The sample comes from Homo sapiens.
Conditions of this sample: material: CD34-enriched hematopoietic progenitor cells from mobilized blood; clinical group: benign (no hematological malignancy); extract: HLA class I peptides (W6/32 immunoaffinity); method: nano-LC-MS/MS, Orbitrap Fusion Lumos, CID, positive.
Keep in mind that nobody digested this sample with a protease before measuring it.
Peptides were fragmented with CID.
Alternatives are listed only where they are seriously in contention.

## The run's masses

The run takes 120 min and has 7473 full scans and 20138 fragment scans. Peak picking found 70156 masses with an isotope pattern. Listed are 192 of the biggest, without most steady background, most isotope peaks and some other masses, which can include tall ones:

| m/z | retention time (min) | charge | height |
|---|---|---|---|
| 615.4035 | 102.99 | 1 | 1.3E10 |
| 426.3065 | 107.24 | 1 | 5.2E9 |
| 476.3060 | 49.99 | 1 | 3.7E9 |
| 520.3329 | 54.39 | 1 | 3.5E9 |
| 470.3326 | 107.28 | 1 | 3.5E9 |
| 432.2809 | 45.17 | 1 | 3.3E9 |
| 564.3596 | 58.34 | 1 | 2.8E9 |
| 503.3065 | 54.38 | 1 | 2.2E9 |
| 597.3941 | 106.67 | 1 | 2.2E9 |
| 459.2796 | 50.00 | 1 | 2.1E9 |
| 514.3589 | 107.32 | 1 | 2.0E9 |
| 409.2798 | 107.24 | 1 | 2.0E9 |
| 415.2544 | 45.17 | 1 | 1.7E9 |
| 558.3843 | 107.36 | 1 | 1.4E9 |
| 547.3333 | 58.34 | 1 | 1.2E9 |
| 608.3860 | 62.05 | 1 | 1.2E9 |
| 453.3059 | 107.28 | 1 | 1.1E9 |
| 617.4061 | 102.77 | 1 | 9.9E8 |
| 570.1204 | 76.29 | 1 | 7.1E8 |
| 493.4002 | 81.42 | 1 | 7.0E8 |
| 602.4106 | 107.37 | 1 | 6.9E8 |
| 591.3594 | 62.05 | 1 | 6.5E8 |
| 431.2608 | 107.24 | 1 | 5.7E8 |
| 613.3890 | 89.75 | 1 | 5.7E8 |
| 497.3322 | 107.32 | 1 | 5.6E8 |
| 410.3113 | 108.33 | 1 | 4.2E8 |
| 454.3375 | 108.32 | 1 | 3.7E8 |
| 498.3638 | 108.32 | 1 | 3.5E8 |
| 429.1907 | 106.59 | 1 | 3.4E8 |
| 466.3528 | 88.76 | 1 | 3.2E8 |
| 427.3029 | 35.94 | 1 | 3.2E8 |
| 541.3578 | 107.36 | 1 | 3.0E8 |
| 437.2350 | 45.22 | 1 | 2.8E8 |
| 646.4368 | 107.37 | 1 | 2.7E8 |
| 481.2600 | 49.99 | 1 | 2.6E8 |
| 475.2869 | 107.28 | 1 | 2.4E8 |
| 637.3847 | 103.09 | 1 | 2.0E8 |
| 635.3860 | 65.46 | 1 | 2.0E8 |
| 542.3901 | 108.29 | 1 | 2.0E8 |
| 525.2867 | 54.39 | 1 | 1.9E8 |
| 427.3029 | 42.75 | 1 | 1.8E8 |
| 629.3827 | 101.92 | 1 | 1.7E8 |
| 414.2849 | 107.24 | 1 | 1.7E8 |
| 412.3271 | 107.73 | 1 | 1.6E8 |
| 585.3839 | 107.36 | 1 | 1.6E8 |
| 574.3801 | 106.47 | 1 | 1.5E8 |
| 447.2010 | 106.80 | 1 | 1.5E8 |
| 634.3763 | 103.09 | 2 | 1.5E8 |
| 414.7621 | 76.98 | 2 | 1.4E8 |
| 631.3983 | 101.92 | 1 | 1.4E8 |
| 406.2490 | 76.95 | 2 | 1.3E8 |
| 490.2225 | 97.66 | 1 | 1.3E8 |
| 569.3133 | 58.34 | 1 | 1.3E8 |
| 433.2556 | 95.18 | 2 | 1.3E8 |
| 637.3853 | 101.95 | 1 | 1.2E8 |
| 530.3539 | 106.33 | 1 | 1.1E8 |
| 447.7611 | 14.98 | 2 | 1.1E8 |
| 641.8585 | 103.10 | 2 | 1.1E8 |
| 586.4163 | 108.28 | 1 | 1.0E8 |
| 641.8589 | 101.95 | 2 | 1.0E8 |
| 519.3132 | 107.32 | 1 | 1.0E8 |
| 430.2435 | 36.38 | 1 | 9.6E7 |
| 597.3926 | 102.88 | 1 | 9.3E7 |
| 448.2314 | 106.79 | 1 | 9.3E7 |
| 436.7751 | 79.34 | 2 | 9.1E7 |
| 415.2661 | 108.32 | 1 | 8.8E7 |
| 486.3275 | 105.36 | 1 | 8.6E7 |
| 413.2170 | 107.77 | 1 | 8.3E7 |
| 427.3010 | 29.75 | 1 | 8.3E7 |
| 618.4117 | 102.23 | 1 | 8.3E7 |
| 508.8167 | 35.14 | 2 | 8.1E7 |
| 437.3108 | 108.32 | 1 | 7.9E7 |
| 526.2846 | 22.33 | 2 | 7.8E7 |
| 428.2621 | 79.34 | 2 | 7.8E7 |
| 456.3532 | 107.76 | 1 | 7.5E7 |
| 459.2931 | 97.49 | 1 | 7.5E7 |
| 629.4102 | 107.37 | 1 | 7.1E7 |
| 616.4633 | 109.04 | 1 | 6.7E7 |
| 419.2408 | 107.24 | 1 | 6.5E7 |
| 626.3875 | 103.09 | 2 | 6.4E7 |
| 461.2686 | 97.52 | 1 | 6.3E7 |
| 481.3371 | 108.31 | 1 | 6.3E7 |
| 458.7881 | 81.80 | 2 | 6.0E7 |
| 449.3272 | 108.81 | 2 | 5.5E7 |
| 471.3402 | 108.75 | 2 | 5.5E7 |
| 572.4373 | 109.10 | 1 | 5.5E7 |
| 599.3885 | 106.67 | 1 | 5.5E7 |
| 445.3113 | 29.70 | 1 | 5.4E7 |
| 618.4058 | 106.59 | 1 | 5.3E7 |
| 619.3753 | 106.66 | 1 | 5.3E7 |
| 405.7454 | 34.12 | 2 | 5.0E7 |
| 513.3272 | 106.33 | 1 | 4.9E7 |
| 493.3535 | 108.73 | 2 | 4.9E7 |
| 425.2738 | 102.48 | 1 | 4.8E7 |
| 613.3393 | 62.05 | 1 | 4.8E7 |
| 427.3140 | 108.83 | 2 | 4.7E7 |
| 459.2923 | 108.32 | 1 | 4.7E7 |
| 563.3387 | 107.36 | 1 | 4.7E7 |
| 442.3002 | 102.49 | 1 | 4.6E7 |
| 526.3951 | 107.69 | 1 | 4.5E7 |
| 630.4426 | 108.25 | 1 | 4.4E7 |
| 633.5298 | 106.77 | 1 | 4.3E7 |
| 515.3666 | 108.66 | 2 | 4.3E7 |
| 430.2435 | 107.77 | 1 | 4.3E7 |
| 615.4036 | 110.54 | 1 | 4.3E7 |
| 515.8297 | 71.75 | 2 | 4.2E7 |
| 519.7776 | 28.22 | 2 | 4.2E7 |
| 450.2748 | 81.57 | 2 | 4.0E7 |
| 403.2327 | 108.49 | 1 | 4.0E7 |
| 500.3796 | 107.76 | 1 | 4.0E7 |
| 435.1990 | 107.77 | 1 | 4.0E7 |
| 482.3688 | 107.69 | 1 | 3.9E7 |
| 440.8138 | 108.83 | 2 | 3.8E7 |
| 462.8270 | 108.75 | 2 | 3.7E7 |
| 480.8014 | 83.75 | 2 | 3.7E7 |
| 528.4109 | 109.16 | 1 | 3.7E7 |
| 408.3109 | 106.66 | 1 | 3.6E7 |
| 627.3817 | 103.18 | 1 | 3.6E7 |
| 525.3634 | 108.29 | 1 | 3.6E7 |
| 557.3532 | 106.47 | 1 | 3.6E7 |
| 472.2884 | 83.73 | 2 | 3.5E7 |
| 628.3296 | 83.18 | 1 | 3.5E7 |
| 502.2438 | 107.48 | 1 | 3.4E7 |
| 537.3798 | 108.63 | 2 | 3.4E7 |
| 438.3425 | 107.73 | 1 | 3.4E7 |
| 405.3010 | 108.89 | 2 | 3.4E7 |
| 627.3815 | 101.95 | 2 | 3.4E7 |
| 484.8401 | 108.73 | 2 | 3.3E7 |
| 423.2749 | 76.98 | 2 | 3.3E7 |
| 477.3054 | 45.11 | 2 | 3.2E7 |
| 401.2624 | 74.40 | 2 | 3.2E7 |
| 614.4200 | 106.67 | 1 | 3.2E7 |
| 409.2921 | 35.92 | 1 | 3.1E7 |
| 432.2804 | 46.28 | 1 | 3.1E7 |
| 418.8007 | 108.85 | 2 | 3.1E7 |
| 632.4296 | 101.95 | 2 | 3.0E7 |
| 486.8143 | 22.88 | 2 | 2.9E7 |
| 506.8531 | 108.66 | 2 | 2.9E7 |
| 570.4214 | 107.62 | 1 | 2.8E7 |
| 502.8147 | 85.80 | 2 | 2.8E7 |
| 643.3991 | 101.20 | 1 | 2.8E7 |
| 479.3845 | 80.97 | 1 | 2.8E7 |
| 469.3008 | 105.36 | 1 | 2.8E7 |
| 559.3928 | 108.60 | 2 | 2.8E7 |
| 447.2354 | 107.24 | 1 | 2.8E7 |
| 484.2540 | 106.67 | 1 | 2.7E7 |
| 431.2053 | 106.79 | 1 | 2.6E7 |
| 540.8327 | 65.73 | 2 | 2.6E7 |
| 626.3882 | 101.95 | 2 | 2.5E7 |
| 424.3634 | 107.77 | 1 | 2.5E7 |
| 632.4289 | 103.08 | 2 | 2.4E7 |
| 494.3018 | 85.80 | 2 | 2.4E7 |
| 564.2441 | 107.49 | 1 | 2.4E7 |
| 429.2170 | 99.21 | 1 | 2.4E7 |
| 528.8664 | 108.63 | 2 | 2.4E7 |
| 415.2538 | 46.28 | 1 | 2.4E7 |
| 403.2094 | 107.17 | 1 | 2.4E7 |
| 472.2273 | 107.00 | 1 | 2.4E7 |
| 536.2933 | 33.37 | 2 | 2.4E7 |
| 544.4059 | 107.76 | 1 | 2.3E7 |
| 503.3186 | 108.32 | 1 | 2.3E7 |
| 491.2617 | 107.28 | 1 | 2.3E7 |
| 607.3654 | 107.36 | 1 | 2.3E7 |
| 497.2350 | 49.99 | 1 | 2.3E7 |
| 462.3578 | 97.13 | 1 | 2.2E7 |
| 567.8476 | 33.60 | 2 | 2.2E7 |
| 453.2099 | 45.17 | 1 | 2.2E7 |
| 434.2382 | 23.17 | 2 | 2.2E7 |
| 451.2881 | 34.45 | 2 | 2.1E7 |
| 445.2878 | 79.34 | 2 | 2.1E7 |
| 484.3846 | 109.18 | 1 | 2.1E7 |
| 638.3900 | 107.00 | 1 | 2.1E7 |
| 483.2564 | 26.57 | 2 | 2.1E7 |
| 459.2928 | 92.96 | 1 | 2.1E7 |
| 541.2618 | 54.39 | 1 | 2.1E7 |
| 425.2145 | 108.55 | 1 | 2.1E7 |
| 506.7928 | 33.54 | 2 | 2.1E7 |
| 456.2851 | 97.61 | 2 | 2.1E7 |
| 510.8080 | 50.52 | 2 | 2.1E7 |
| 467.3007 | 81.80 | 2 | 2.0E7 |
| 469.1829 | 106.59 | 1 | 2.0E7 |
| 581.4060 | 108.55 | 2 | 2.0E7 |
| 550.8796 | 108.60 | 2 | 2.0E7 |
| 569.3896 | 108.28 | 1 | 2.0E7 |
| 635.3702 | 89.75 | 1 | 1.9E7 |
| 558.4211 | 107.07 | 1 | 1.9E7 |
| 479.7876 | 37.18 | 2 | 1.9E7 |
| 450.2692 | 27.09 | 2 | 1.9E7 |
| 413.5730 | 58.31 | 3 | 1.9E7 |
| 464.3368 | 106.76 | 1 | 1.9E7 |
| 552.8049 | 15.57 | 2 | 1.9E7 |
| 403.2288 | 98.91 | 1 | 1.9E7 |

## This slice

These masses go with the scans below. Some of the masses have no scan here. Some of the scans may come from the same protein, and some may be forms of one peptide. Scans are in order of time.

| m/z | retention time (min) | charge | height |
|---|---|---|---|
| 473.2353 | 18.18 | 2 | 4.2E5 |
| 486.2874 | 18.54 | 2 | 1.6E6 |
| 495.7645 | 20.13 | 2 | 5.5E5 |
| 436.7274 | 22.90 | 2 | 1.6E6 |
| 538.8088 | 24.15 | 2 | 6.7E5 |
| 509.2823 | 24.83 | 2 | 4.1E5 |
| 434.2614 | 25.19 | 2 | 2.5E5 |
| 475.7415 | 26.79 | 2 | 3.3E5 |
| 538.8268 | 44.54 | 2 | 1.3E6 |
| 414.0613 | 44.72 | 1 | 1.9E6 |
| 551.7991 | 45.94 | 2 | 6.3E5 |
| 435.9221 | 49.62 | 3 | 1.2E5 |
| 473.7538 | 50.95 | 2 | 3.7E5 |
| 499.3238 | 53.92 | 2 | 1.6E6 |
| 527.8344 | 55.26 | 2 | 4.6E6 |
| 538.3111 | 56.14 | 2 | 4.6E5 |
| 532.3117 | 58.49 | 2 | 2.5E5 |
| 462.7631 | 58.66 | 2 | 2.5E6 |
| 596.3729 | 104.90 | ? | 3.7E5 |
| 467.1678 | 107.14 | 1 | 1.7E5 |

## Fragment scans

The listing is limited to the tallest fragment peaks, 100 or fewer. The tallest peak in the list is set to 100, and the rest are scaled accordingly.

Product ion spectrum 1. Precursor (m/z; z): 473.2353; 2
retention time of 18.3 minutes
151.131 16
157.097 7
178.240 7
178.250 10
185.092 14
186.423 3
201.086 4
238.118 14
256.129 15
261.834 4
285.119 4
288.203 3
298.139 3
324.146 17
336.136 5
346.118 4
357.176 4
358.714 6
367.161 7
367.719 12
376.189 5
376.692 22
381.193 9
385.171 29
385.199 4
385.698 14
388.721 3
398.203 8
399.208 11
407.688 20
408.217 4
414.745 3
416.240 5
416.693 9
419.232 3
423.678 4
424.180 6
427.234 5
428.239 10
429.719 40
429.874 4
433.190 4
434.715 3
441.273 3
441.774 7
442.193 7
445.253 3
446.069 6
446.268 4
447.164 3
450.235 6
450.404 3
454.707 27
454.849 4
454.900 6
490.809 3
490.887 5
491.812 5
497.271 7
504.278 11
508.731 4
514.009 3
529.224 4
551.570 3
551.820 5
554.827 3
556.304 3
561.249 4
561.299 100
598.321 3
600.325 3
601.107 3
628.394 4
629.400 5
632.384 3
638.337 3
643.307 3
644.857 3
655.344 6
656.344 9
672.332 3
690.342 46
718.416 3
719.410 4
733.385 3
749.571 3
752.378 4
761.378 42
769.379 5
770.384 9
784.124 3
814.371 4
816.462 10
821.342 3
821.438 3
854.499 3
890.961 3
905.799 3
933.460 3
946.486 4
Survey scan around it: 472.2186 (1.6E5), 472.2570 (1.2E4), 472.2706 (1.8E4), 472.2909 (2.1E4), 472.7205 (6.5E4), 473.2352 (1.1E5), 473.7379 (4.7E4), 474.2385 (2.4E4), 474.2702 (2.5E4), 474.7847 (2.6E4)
Best hit: SPAEGSERL
Probability: 99%
Protein: Microtubule-associated protein 1S (MAP1S, Q66K74)
Peaks accounted for: a2 at 157.097; b2 at 185.092; int(AE) at 201.086; b3-H2O at 238.118; b3 at 256.129; y2 at 288.203; int(PAE) at 298.139; a4 at 357.176; b4-H2O at 367.161; y7^2+ at 381.193; b4 at 385.171; b8^2+ at 407.688; b5-H2O at 424.180; y8^2+ at 429.719; b5 at 442.193; y4 at 504.278; b6 at 529.224; y5 at 561.299; y6-H2O at 672.332; y6 at 690.342; y7 at 761.378; b8 at 814.371
Further peaks fit a co-eluting peptide: ACNGTVIEH (2+, m/z 472.22): y2 at 285.119; b4 at 346.118; y3 at 398.203; b5 at 447.164; y4 at 497.271; y5 at 598.321; y6 at 655.344; y7 at 769.379

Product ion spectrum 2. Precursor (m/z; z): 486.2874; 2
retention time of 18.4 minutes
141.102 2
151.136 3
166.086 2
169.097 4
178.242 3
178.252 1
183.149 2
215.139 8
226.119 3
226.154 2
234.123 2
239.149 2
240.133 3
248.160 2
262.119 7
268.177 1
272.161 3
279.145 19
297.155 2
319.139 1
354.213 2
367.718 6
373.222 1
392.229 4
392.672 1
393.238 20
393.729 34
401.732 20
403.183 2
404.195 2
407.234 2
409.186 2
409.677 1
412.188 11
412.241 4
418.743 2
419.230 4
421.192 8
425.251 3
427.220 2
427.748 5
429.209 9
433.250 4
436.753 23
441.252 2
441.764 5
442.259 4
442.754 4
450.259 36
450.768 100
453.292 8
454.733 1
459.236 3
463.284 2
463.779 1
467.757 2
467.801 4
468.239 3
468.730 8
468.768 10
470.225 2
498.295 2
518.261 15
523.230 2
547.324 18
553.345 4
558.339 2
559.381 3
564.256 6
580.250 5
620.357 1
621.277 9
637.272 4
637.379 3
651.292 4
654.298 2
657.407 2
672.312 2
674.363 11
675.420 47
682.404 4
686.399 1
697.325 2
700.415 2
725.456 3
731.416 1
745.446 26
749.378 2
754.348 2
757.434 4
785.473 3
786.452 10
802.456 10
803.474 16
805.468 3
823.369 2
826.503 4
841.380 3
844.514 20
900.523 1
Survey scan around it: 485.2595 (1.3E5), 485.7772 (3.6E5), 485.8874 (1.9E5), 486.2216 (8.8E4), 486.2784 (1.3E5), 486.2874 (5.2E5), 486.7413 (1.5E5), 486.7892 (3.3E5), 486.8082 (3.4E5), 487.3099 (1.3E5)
Best hit: APQKKFGPV
Probability: 99%
Protein: Zyxin (ZYX, Q15942)
Peaks accounted for: a2 at 141.102; b2 at 169.097; y2 at 215.139; int(PQ) at 226.119; y3 at 272.161; b3-H2O at 279.145; b3 at 297.155; int(PQK) at 354.213; y7-NH3^2+ at 393.729; b8-H2O^2+ at 418.743; y4 at 419.230; b4 at 425.251; b8^2+ at 427.748; y8-NH3^2+ at 442.259; y8^2+ at 450.768; y5 at 547.324; b5 at 553.345; y6 at 675.420; b6-H2O at 682.404; int(PQKKFG) at 686.399; b6 at 700.415; b7 at 757.434; y7-NH3 at 786.452; y7 at 803.474; y8 at 900.523
Further peaks fit a co-eluting peptide: APKRPPSAF (2+, m/z 485.78): y1 at 166.086; b4 at 453.292; y5 at 518.261; y6 at 674.363; y7 at 802.456; b8 at 805.468

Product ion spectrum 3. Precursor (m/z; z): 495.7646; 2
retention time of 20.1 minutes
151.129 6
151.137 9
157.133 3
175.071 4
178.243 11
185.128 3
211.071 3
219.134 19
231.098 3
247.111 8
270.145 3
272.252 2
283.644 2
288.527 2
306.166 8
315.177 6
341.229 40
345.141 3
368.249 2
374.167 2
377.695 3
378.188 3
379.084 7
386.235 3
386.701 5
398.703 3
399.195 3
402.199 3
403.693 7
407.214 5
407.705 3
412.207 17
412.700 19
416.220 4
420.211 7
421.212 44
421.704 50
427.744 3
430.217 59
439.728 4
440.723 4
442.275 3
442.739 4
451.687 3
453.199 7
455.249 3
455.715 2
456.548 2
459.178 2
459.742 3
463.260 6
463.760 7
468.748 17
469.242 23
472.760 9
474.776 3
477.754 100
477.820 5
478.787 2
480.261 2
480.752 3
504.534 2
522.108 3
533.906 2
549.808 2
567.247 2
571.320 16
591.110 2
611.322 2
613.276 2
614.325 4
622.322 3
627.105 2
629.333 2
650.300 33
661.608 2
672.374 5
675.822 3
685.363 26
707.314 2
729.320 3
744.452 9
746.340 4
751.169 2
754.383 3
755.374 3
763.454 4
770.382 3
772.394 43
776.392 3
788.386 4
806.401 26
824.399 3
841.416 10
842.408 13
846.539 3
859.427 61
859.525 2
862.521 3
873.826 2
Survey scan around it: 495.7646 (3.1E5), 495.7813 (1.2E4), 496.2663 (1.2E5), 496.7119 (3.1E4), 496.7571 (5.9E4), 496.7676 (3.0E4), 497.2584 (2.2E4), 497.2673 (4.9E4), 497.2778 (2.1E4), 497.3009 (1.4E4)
Best hit: AIRTENSSL
Probability: 99%
Protein: Kinectin (KTN1, Q86UP2)
Peaks accounted for: a2 at 157.133; int(SS) at 175.071; b2 at 185.128; y2 at 219.134; int(TE) at 231.098; y3 at 306.166; b3 at 341.229; int(TEN) at 345.141; b7-H2O^2+ at 377.695; b7-NH3^2+ at 378.188; b7^2+ at 386.701; y4-H2O at 402.199; y4 at 420.211; b8-H2O^2+ at 421.212; b8-NH3^2+ at 421.704; b8^2+ at 430.217; b4 at 442.275; b5 at 571.320; y6 at 650.300; b6 at 685.363; b7-H2O at 754.383; b7-NH3 at 755.374; b7 at 772.394; y7-H2O at 788.386; y7 at 806.401; b8-H2O at 841.416; b8-NH3 at 842.408; b8 at 859.427

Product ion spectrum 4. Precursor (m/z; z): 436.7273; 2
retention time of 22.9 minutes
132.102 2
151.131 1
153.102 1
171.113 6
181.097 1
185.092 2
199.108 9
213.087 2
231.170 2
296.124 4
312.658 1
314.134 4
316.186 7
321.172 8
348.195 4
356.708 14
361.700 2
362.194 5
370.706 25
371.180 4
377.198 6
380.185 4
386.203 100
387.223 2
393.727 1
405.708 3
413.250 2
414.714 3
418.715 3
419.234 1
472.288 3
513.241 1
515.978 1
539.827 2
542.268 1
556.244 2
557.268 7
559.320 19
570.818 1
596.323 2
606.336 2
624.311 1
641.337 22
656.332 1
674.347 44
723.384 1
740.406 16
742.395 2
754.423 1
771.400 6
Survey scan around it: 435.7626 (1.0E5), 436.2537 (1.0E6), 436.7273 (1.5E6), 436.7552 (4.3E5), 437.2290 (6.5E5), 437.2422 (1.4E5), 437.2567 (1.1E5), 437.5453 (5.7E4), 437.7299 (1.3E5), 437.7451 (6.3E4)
Best hit: TPDSRPSL
Probability: 99%
Protein: Cell division cycle protein 16 homolog (CDC16, Q13042)
Peaks accounted for: y1 at 132.102; a2 at 171.113; b2-H2O at 181.097; int(PS) at 185.092; b2 at 199.108; int(PD) at 213.087; b3-H2O at 296.124; b3 at 314.134; y3 at 316.186; b7^2+ at 371.180; y7-H2O^2+ at 377.198; y7^2+ at 386.203; y4 at 472.288; b5 at 557.268; y5 at 559.320; y6-H2O at 656.332; y6 at 674.347; y7 at 771.400

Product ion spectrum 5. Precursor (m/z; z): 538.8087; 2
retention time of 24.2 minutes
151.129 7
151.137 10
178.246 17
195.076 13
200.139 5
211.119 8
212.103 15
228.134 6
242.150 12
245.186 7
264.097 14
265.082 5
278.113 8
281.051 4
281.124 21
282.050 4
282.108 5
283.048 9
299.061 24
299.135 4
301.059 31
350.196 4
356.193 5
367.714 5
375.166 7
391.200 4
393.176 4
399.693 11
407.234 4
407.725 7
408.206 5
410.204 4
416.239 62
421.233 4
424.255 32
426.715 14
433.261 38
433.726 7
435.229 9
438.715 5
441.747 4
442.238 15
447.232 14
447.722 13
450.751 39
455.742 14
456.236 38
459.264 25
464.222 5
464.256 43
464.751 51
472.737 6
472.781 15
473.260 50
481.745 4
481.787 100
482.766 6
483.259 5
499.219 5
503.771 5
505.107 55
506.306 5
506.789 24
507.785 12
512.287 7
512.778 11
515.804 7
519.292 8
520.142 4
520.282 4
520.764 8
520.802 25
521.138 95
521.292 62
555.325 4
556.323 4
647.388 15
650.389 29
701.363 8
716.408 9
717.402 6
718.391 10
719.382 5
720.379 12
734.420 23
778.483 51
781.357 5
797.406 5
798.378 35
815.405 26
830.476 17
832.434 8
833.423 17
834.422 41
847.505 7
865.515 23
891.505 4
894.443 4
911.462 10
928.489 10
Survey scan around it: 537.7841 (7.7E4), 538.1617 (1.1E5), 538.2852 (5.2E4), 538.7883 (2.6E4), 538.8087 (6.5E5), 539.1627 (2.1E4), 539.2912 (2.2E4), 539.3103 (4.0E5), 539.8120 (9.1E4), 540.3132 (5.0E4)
Best hit: NPSKKYNIL
Probability: 99%
Protein: Heterogeneous nuclear ribonucleoprotein U-like protein 1 (HNRNPUL1, Q9BUJ2)
Peaks accounted for: b2-NH3 at 195.076; b2 at 212.103; y2 at 245.186; b3-H2O at 281.124; b3-NH3 at 282.108; b3 at 299.135; int(YNI) at 391.200; b7-NH3^2+ at 408.206; b4-NH3 at 410.204; y7-H2O^2+ at 424.255; y7^2+ at 433.261; b8-H2O^2+ at 464.256; b8-NH3^2+ at 464.751; y8-H2O^2+ at 472.781; b8^2+ at 473.260; y8^2+ at 481.787; int(KYNI) at 519.292; b5 at 555.325; y5 at 650.389; b6-NH3 at 701.363; b6 at 718.391; y6 at 778.483; b7-NH3 at 815.405; b7 at 832.434; y7-H2O at 847.505; y7 at 865.515; b8-NH3 at 928.489

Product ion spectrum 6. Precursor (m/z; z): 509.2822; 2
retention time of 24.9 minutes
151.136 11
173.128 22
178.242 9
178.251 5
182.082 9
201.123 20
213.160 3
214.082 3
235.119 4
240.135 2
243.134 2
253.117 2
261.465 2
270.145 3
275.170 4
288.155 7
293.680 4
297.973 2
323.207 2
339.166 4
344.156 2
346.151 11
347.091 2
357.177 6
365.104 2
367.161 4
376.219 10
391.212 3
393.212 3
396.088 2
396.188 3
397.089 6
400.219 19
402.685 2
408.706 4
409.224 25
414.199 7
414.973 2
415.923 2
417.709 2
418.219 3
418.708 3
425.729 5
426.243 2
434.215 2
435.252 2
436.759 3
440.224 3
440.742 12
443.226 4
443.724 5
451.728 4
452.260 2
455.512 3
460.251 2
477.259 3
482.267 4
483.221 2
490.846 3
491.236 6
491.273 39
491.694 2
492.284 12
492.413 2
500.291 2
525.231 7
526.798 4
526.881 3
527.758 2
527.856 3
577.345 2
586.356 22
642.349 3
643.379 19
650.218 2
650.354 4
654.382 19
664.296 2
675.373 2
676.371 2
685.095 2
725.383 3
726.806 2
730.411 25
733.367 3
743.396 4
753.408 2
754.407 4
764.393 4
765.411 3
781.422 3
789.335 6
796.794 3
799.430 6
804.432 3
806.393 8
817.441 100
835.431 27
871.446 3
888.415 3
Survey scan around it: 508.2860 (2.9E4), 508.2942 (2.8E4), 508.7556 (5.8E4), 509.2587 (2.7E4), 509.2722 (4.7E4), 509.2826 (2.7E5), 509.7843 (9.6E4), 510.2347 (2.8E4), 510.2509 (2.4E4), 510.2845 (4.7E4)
Best hit: SLSSGPLTQK
Probability: 99%
Protein: Brain and acute leukemia cytoplasmic protein (BAALC, Q8WXS3)
Peaks accounted for: a2 at 173.128; b2 at 201.123; b3-H2O at 270.145; y2 at 275.170; b3 at 288.155; y5^2+ at 293.680; b4-H2O at 357.177; y3 at 376.219; y8-H2O^2+ at 400.219; y8^2+ at 409.224; b5-H2O at 414.199; y5 at 586.356; b7 at 642.349; y6 at 643.379; b8-H2O at 725.383; y7 at 730.411; b8 at 743.396; y8-H2O at 799.430; y8 at 817.441; b9 at 871.446

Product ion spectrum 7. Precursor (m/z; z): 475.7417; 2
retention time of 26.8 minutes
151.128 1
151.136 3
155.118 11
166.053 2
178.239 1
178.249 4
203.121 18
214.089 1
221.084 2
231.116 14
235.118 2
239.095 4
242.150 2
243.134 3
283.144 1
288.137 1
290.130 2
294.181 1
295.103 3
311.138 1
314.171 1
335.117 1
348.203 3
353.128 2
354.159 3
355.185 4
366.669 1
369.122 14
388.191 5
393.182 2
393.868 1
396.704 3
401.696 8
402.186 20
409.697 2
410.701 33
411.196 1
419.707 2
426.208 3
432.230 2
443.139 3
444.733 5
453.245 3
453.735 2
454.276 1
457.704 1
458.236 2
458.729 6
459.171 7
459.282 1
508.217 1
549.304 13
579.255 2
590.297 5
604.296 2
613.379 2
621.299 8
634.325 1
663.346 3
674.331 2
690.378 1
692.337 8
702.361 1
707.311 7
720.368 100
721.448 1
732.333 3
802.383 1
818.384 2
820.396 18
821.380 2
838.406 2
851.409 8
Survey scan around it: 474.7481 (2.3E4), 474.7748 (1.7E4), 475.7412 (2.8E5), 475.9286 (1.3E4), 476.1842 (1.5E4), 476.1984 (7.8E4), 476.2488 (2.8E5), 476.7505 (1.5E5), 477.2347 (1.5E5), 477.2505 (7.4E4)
Best hit: VMGNPGTFK
Probability: 99%
Protein: Regulator of microtubule dynamics protein 1 (RMDN1, Q96DB5)
Peaks accounted for: a2 at 203.121; b2 at 231.116; b3 at 288.137; y2 at 294.181; y8^2+ at 426.208; y5 at 549.304; y6 at 663.346; y7-H2O at 702.361; y7 at 720.368; y8 at 851.409

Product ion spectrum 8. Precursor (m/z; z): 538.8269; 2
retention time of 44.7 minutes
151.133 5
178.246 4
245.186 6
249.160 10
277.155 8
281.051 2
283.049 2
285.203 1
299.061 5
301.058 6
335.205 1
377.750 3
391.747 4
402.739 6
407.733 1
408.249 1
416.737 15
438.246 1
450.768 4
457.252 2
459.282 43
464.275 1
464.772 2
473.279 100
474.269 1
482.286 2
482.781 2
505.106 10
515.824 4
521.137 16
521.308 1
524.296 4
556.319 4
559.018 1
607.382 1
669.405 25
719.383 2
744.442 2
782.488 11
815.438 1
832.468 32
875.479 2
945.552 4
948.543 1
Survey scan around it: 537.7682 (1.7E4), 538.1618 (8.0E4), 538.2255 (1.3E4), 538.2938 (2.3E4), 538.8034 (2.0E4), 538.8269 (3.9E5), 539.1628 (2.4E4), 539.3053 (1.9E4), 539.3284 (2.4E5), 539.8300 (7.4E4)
Best hit: KRGDVIYIL
Probability: 99%
Protein: Src kinase-associated phosphoprotein 2 (SKAP2, O75563)
Peaks accounted for: y2 at 245.186; int(IY-CO) at 249.160; int(IY) at 277.155; b2 at 285.203; b6^2+ at 335.205; b7-H2O^2+ at 407.733; y3 at 408.249; b7^2+ at 416.737; b4 at 457.252; b8-H2O^2+ at 464.275; b8^2+ at 473.279; b5 at 556.319; b6 at 669.405; b7-NH3 at 815.438; b7 at 832.468; b8 at 945.552; y8 at 948.543

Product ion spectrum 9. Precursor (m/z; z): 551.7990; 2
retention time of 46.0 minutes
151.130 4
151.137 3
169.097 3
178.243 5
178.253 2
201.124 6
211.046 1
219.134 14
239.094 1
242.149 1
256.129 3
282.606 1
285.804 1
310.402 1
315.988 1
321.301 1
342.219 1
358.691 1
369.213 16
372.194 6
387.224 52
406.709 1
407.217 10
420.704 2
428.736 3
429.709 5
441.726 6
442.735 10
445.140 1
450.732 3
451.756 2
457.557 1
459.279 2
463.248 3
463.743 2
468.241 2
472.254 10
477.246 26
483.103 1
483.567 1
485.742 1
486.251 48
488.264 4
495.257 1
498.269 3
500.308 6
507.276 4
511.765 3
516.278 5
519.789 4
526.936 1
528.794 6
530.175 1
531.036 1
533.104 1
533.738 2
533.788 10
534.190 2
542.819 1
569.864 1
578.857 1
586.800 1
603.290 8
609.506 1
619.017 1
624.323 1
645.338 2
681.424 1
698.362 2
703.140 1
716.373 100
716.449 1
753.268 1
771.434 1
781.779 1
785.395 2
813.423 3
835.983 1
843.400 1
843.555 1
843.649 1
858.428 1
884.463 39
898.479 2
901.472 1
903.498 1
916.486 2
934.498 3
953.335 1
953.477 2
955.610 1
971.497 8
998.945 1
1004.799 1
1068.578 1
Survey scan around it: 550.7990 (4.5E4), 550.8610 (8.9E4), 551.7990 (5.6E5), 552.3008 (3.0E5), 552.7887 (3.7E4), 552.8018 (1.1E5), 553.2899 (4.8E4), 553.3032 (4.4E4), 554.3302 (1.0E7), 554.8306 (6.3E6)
Best hit: APYRDLPASL
Probability: 99%
Protein: Atrophin-1 (ATN1, P54259)
Peaks accounted for: b2 at 169.097; y2-H2O at 201.124; y2 at 219.134; int(PAS) at 256.129; b6^2+ at 358.691; y4-H2O at 369.213; y4 at 387.224; b7^2+ at 407.217; b8^2+ at 442.735; b9-H2O^2+ at 477.246; b9^2+ at 486.251; b4 at 488.264; y5 at 500.308; y9-H2O^2+ at 507.276; y9^2+ at 516.278; b5 at 603.290; int(PYRDL) at 645.338; b6-H2O at 698.362; b6 at 716.373; y7 at 771.434; b7 at 813.423; b8 at 884.463; y8-H2O at 916.486; y8 at 934.498; b9-H2O at 953.477; b9 at 971.497

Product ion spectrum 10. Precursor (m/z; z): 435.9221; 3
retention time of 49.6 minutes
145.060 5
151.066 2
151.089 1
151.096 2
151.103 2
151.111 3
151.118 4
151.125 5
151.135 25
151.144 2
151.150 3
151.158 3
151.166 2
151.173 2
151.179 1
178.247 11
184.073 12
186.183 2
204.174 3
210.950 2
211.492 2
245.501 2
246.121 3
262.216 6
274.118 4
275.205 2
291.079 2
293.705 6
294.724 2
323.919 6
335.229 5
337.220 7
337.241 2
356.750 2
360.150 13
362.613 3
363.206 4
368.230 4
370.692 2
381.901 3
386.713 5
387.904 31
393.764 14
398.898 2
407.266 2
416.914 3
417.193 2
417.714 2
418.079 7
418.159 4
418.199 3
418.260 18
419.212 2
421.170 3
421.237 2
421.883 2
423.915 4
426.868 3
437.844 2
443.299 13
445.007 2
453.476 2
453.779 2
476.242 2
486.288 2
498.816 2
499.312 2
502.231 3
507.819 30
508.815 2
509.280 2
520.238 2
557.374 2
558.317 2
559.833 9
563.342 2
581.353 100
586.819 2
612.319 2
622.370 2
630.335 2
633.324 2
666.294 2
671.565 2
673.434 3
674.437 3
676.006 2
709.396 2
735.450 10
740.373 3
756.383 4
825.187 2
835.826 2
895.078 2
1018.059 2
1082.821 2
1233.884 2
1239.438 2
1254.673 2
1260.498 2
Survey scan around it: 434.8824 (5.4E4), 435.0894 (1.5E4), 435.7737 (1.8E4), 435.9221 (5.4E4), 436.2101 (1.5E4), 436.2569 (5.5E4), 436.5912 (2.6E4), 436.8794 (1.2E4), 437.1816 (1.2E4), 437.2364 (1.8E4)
Best hit: GSFEVISGRLLK
Probability: 99%
Protein: Probable gluconokinase (IDNK, Q5T6J7)
Peaks accounted for: b2 at 145.060; b3-H2O at 274.118; y5^2+ at 293.705; y6^2+ at 337.220; y10^3+ at 387.904; y7^2+ at 393.764; y11^3+ at 416.914; b4 at 421.170; y8^2+ at 443.299; y9-H2O^2+ at 498.816; b5-H2O at 502.231; y9^2+ at 507.819; b5 at 520.238; y10^2+ at 581.353; b6 at 633.324; y6 at 673.434

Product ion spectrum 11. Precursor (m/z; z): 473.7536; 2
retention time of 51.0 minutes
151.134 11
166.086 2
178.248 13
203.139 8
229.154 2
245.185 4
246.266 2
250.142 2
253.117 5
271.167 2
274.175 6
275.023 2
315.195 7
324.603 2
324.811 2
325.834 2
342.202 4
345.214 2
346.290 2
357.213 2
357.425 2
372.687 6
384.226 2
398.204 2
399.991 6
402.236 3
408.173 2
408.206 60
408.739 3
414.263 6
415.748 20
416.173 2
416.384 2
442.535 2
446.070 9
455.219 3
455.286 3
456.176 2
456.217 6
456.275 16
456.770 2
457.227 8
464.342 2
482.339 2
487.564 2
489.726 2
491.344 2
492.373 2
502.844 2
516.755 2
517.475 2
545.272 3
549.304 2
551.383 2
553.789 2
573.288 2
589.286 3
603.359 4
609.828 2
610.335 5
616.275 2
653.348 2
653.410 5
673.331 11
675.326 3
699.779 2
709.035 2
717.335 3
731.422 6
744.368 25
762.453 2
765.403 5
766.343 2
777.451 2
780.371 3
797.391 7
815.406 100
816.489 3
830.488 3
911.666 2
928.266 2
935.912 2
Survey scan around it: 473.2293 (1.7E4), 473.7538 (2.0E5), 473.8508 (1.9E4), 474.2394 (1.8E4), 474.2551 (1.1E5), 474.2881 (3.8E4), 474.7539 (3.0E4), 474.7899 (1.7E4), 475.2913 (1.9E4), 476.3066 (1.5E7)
Best hit: TPAQFQAAL
Probability: 99%
Protein: DNA replication licensing factor MCM7 (MCM7, P33993)
Peaks accounted for: y2 at 203.139; y3 at 274.175; y4-H2O at 384.226; b4 at 398.204; y4 at 402.236; b5 at 545.272; y5 at 549.304; b6 at 673.331; b7 at 744.368; b8-H2O at 797.391; b8 at 815.406

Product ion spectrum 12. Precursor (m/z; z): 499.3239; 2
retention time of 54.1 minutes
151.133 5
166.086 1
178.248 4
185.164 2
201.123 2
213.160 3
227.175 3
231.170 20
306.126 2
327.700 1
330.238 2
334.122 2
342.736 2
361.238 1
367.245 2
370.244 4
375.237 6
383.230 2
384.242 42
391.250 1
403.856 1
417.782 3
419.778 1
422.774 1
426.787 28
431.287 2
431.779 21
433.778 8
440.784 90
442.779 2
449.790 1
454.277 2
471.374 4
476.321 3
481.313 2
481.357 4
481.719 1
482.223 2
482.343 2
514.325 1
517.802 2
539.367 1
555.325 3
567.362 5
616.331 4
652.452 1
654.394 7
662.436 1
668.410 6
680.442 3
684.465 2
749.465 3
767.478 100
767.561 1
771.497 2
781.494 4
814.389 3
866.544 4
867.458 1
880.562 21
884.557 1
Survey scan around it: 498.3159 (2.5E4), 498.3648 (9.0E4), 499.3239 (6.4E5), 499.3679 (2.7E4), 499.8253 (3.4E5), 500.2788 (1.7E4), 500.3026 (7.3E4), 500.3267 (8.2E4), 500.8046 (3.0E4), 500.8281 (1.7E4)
Best hit: IPRSITVLV
Probability: 99%
Protein: DNA replication licensing factor MCM7 (MCM7, P33993)
Peaks accounted for: int(SI) at 201.123; y2-H2O at 213.160; y2 at 231.170; y3 at 330.238; b3 at 367.245; b7-H2O^2+ at 375.237; b7^2+ at 384.242; y4 at 431.287; b8-H2O^2+ at 431.779; y8-H2O^2+ at 433.778; b8^2+ at 440.784; y8^2+ at 442.779; b4 at 454.277; a5 at 539.367; int(PRSIT) at 555.325; b5 at 567.362; int(PRSITV) at 654.394; b6 at 668.410; b7-H2O at 749.465; b7 at 767.478; y8-H2O at 866.544; b8 at 880.562; y8 at 884.557

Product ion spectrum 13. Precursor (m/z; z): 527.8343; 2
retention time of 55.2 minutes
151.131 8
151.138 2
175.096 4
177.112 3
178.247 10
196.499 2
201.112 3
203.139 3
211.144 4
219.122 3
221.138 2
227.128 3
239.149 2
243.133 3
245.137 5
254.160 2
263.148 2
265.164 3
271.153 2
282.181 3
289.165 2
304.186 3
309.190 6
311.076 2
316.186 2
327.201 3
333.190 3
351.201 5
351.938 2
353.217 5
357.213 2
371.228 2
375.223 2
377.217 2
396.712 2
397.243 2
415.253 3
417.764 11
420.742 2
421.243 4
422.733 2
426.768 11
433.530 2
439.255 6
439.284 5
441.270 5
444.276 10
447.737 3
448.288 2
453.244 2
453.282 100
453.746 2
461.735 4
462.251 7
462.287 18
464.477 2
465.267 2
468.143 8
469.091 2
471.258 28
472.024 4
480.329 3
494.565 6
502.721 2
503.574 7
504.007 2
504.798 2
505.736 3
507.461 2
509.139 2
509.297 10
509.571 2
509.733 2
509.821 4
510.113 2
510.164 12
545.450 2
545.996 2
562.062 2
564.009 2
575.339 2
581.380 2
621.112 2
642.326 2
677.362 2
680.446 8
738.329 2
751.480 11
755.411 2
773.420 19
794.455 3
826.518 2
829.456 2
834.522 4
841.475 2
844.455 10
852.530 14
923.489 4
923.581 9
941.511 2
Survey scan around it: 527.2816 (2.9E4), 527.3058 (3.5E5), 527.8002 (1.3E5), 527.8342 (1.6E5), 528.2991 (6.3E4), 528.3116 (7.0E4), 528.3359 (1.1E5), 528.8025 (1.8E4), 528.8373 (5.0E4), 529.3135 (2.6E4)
Best hit: RPLLTVATAL
Probability: 99%
Protein: Serine protease 57 (PRSS57, Q6UWY2)
Peaks accounted for: y2 at 203.139; b2 at 254.160; y3 at 304.186; y4-H2O at 357.213; y4 at 375.223; b8-H2O^2+ at 417.764; b8^2+ at 426.768; b9-H2O^2+ at 453.282; b9^2+ at 462.287; b4 at 480.329; y6 at 575.339; b5 at 581.380; b6 at 680.446; b7 at 751.480; b8-H2O at 834.522; b8 at 852.530

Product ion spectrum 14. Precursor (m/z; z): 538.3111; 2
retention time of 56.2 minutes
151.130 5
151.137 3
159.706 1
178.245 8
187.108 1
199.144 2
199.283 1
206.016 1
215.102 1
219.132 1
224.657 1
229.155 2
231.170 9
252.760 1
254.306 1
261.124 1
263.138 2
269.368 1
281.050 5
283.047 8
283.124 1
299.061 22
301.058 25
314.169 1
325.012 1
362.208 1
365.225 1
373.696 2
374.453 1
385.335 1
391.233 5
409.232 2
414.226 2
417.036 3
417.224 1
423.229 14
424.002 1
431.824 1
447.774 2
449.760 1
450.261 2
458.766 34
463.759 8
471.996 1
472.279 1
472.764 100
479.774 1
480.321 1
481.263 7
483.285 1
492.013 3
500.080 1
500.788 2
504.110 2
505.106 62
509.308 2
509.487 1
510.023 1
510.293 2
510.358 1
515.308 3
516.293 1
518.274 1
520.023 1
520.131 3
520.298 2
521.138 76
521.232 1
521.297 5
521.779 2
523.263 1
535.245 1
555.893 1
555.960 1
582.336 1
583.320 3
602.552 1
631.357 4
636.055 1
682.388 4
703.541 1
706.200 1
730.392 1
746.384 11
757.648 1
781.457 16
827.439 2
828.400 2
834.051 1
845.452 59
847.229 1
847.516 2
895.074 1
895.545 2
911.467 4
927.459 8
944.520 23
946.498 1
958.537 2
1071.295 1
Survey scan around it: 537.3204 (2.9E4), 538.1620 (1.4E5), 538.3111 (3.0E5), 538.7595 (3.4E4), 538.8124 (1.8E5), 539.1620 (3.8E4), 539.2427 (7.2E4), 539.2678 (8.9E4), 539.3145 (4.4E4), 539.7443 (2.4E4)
Best hit: YPRTLDVVL
Probability: 99%
Protein: HEAT repeat-containing protein 1 (HEATR1, Q9H583)
Peaks accounted for: y2 at 231.170; b2 at 261.124; int(DVV) at 314.169; b6^2+ at 373.696; b7-H2O^2+ at 414.226; b3 at 417.224; b7^2+ at 423.229; y8-H2O^2+ at 447.774; b8-H2O^2+ at 463.759; b8^2+ at 472.764; b4 at 518.274; int(PRTLD) at 583.320; b5 at 631.357; int(PRTLDV) at 682.388; b6 at 746.384; b7-H2O at 827.439; b7 at 845.452; b8 at 944.520

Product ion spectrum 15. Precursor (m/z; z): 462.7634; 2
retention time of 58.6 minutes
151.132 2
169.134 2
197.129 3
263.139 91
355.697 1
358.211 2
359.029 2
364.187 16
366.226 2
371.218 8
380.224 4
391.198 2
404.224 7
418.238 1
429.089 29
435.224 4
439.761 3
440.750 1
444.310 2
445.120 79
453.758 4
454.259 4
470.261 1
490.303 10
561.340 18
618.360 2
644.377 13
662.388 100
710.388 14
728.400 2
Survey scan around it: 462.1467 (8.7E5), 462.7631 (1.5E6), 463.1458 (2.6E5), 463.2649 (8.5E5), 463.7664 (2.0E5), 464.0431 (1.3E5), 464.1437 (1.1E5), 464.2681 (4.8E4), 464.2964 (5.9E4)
Best hit: VPPPVATPF
Probability: 99%
Protein: Zyxin (ZYX, Q15942)
Peaks accounted for: a2 at 169.134; b2 at 197.129; y2 at 263.139; y3 at 364.187; y4 at 435.224; parent-H2O^2+ at 453.758; parent-H2O^2+ isotope at 454.259; b5 at 490.303; b6 at 561.340; b7-H2O at 644.377; b7 at 662.388; y7-H2O at 710.388; y7 at 728.400

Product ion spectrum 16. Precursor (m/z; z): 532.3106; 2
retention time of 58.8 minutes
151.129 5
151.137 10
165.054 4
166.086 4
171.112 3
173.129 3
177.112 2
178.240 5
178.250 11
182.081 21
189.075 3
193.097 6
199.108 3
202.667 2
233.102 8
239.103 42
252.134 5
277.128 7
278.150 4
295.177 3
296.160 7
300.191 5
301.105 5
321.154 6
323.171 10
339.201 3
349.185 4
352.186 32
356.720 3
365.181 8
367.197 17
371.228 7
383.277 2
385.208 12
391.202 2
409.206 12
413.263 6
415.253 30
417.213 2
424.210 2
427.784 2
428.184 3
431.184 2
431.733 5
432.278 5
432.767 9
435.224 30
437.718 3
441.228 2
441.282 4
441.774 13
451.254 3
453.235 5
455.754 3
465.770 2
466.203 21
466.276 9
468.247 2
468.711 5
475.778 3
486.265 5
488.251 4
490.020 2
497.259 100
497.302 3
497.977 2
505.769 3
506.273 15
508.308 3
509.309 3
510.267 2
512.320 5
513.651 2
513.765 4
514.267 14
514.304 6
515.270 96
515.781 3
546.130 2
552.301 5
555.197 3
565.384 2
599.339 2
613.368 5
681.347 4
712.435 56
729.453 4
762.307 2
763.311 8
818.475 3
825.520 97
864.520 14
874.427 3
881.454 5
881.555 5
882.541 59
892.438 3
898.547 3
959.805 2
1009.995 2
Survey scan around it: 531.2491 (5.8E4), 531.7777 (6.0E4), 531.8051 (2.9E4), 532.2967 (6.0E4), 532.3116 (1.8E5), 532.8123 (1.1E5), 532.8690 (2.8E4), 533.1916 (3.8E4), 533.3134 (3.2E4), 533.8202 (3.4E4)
Best hit: RLLETVLGY
Probability: 99%
Protein: HEAT repeat-containing protein 1 (HEATR1, Q9H583)
Peaks accounted for: y1 at 182.081; y2 at 239.103; y3 at 352.186; b6^2+ at 356.720; int(TVLG) at 371.228; b3 at 383.277; b7^2+ at 413.263; b8-H2O^2+ at 432.767; b8^2+ at 441.774; y4 at 451.254; b4 at 512.320; y5 at 552.301; b5 at 613.368; y6 at 681.347; b6 at 712.435; b7 at 825.520; b8 at 882.541

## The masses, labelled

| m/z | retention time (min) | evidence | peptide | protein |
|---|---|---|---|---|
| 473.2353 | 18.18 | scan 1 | SPAEGSERL | MAP1S |
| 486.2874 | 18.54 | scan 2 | APQKKFGPV | ZYX |
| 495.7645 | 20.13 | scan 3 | AIRTENSSL | KTN1 |
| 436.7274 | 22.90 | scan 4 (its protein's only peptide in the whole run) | TPDSRPSL | CDC16 (rests on one peptide) |
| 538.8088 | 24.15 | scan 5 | NPSKKYNIL | HNRNPUL1 |
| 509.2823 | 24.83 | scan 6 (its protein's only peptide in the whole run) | SLSSGPLTQK | BAALC (rests on one peptide) |
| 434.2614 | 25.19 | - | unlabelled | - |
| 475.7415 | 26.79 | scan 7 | VMGNPGTFK | RMDN1 |
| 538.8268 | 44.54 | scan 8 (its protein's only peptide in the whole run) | KRGDVIYIL | SKAP2 (rests on one peptide) |
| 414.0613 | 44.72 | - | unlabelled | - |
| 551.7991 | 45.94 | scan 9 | APYRDLPASL | ATN1 |
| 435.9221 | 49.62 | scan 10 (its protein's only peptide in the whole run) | GSFEVISGRLLK | IDNK (rests on one peptide) |
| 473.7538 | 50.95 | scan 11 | TPAQFQAAL | MCM7 |
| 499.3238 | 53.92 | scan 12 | IPRSITVLV | MCM7 |
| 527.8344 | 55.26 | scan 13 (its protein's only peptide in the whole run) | RPLLTVATAL | PRSS57 (rests on one peptide) |
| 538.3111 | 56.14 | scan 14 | YPRTLDVVL | HEATR1 |
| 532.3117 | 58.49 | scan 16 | RLLETVLGY | HEATR1 |
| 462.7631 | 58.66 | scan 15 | VPPPVATPF | ZYX |
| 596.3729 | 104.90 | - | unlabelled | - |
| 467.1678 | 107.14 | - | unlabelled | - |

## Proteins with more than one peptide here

- Scans 2 and 15: 2 peptides of Zyxin (ZYX, Q15942). These scans cover residues 21-29 and 173-181 of its 572 residues.
- Scans 11 and 12: 2 peptides of DNA replication licensing factor MCM7 (MCM7, P33993). These scans cover residues 249-257 and 690-698 of its 719 residues.
- Scans 14 and 16: 2 peptides of HEAT repeat-containing protein 1 (HEATR1, Q9H583). These scans cover residues 436-444 and 1549-1557 of its 2144 residues.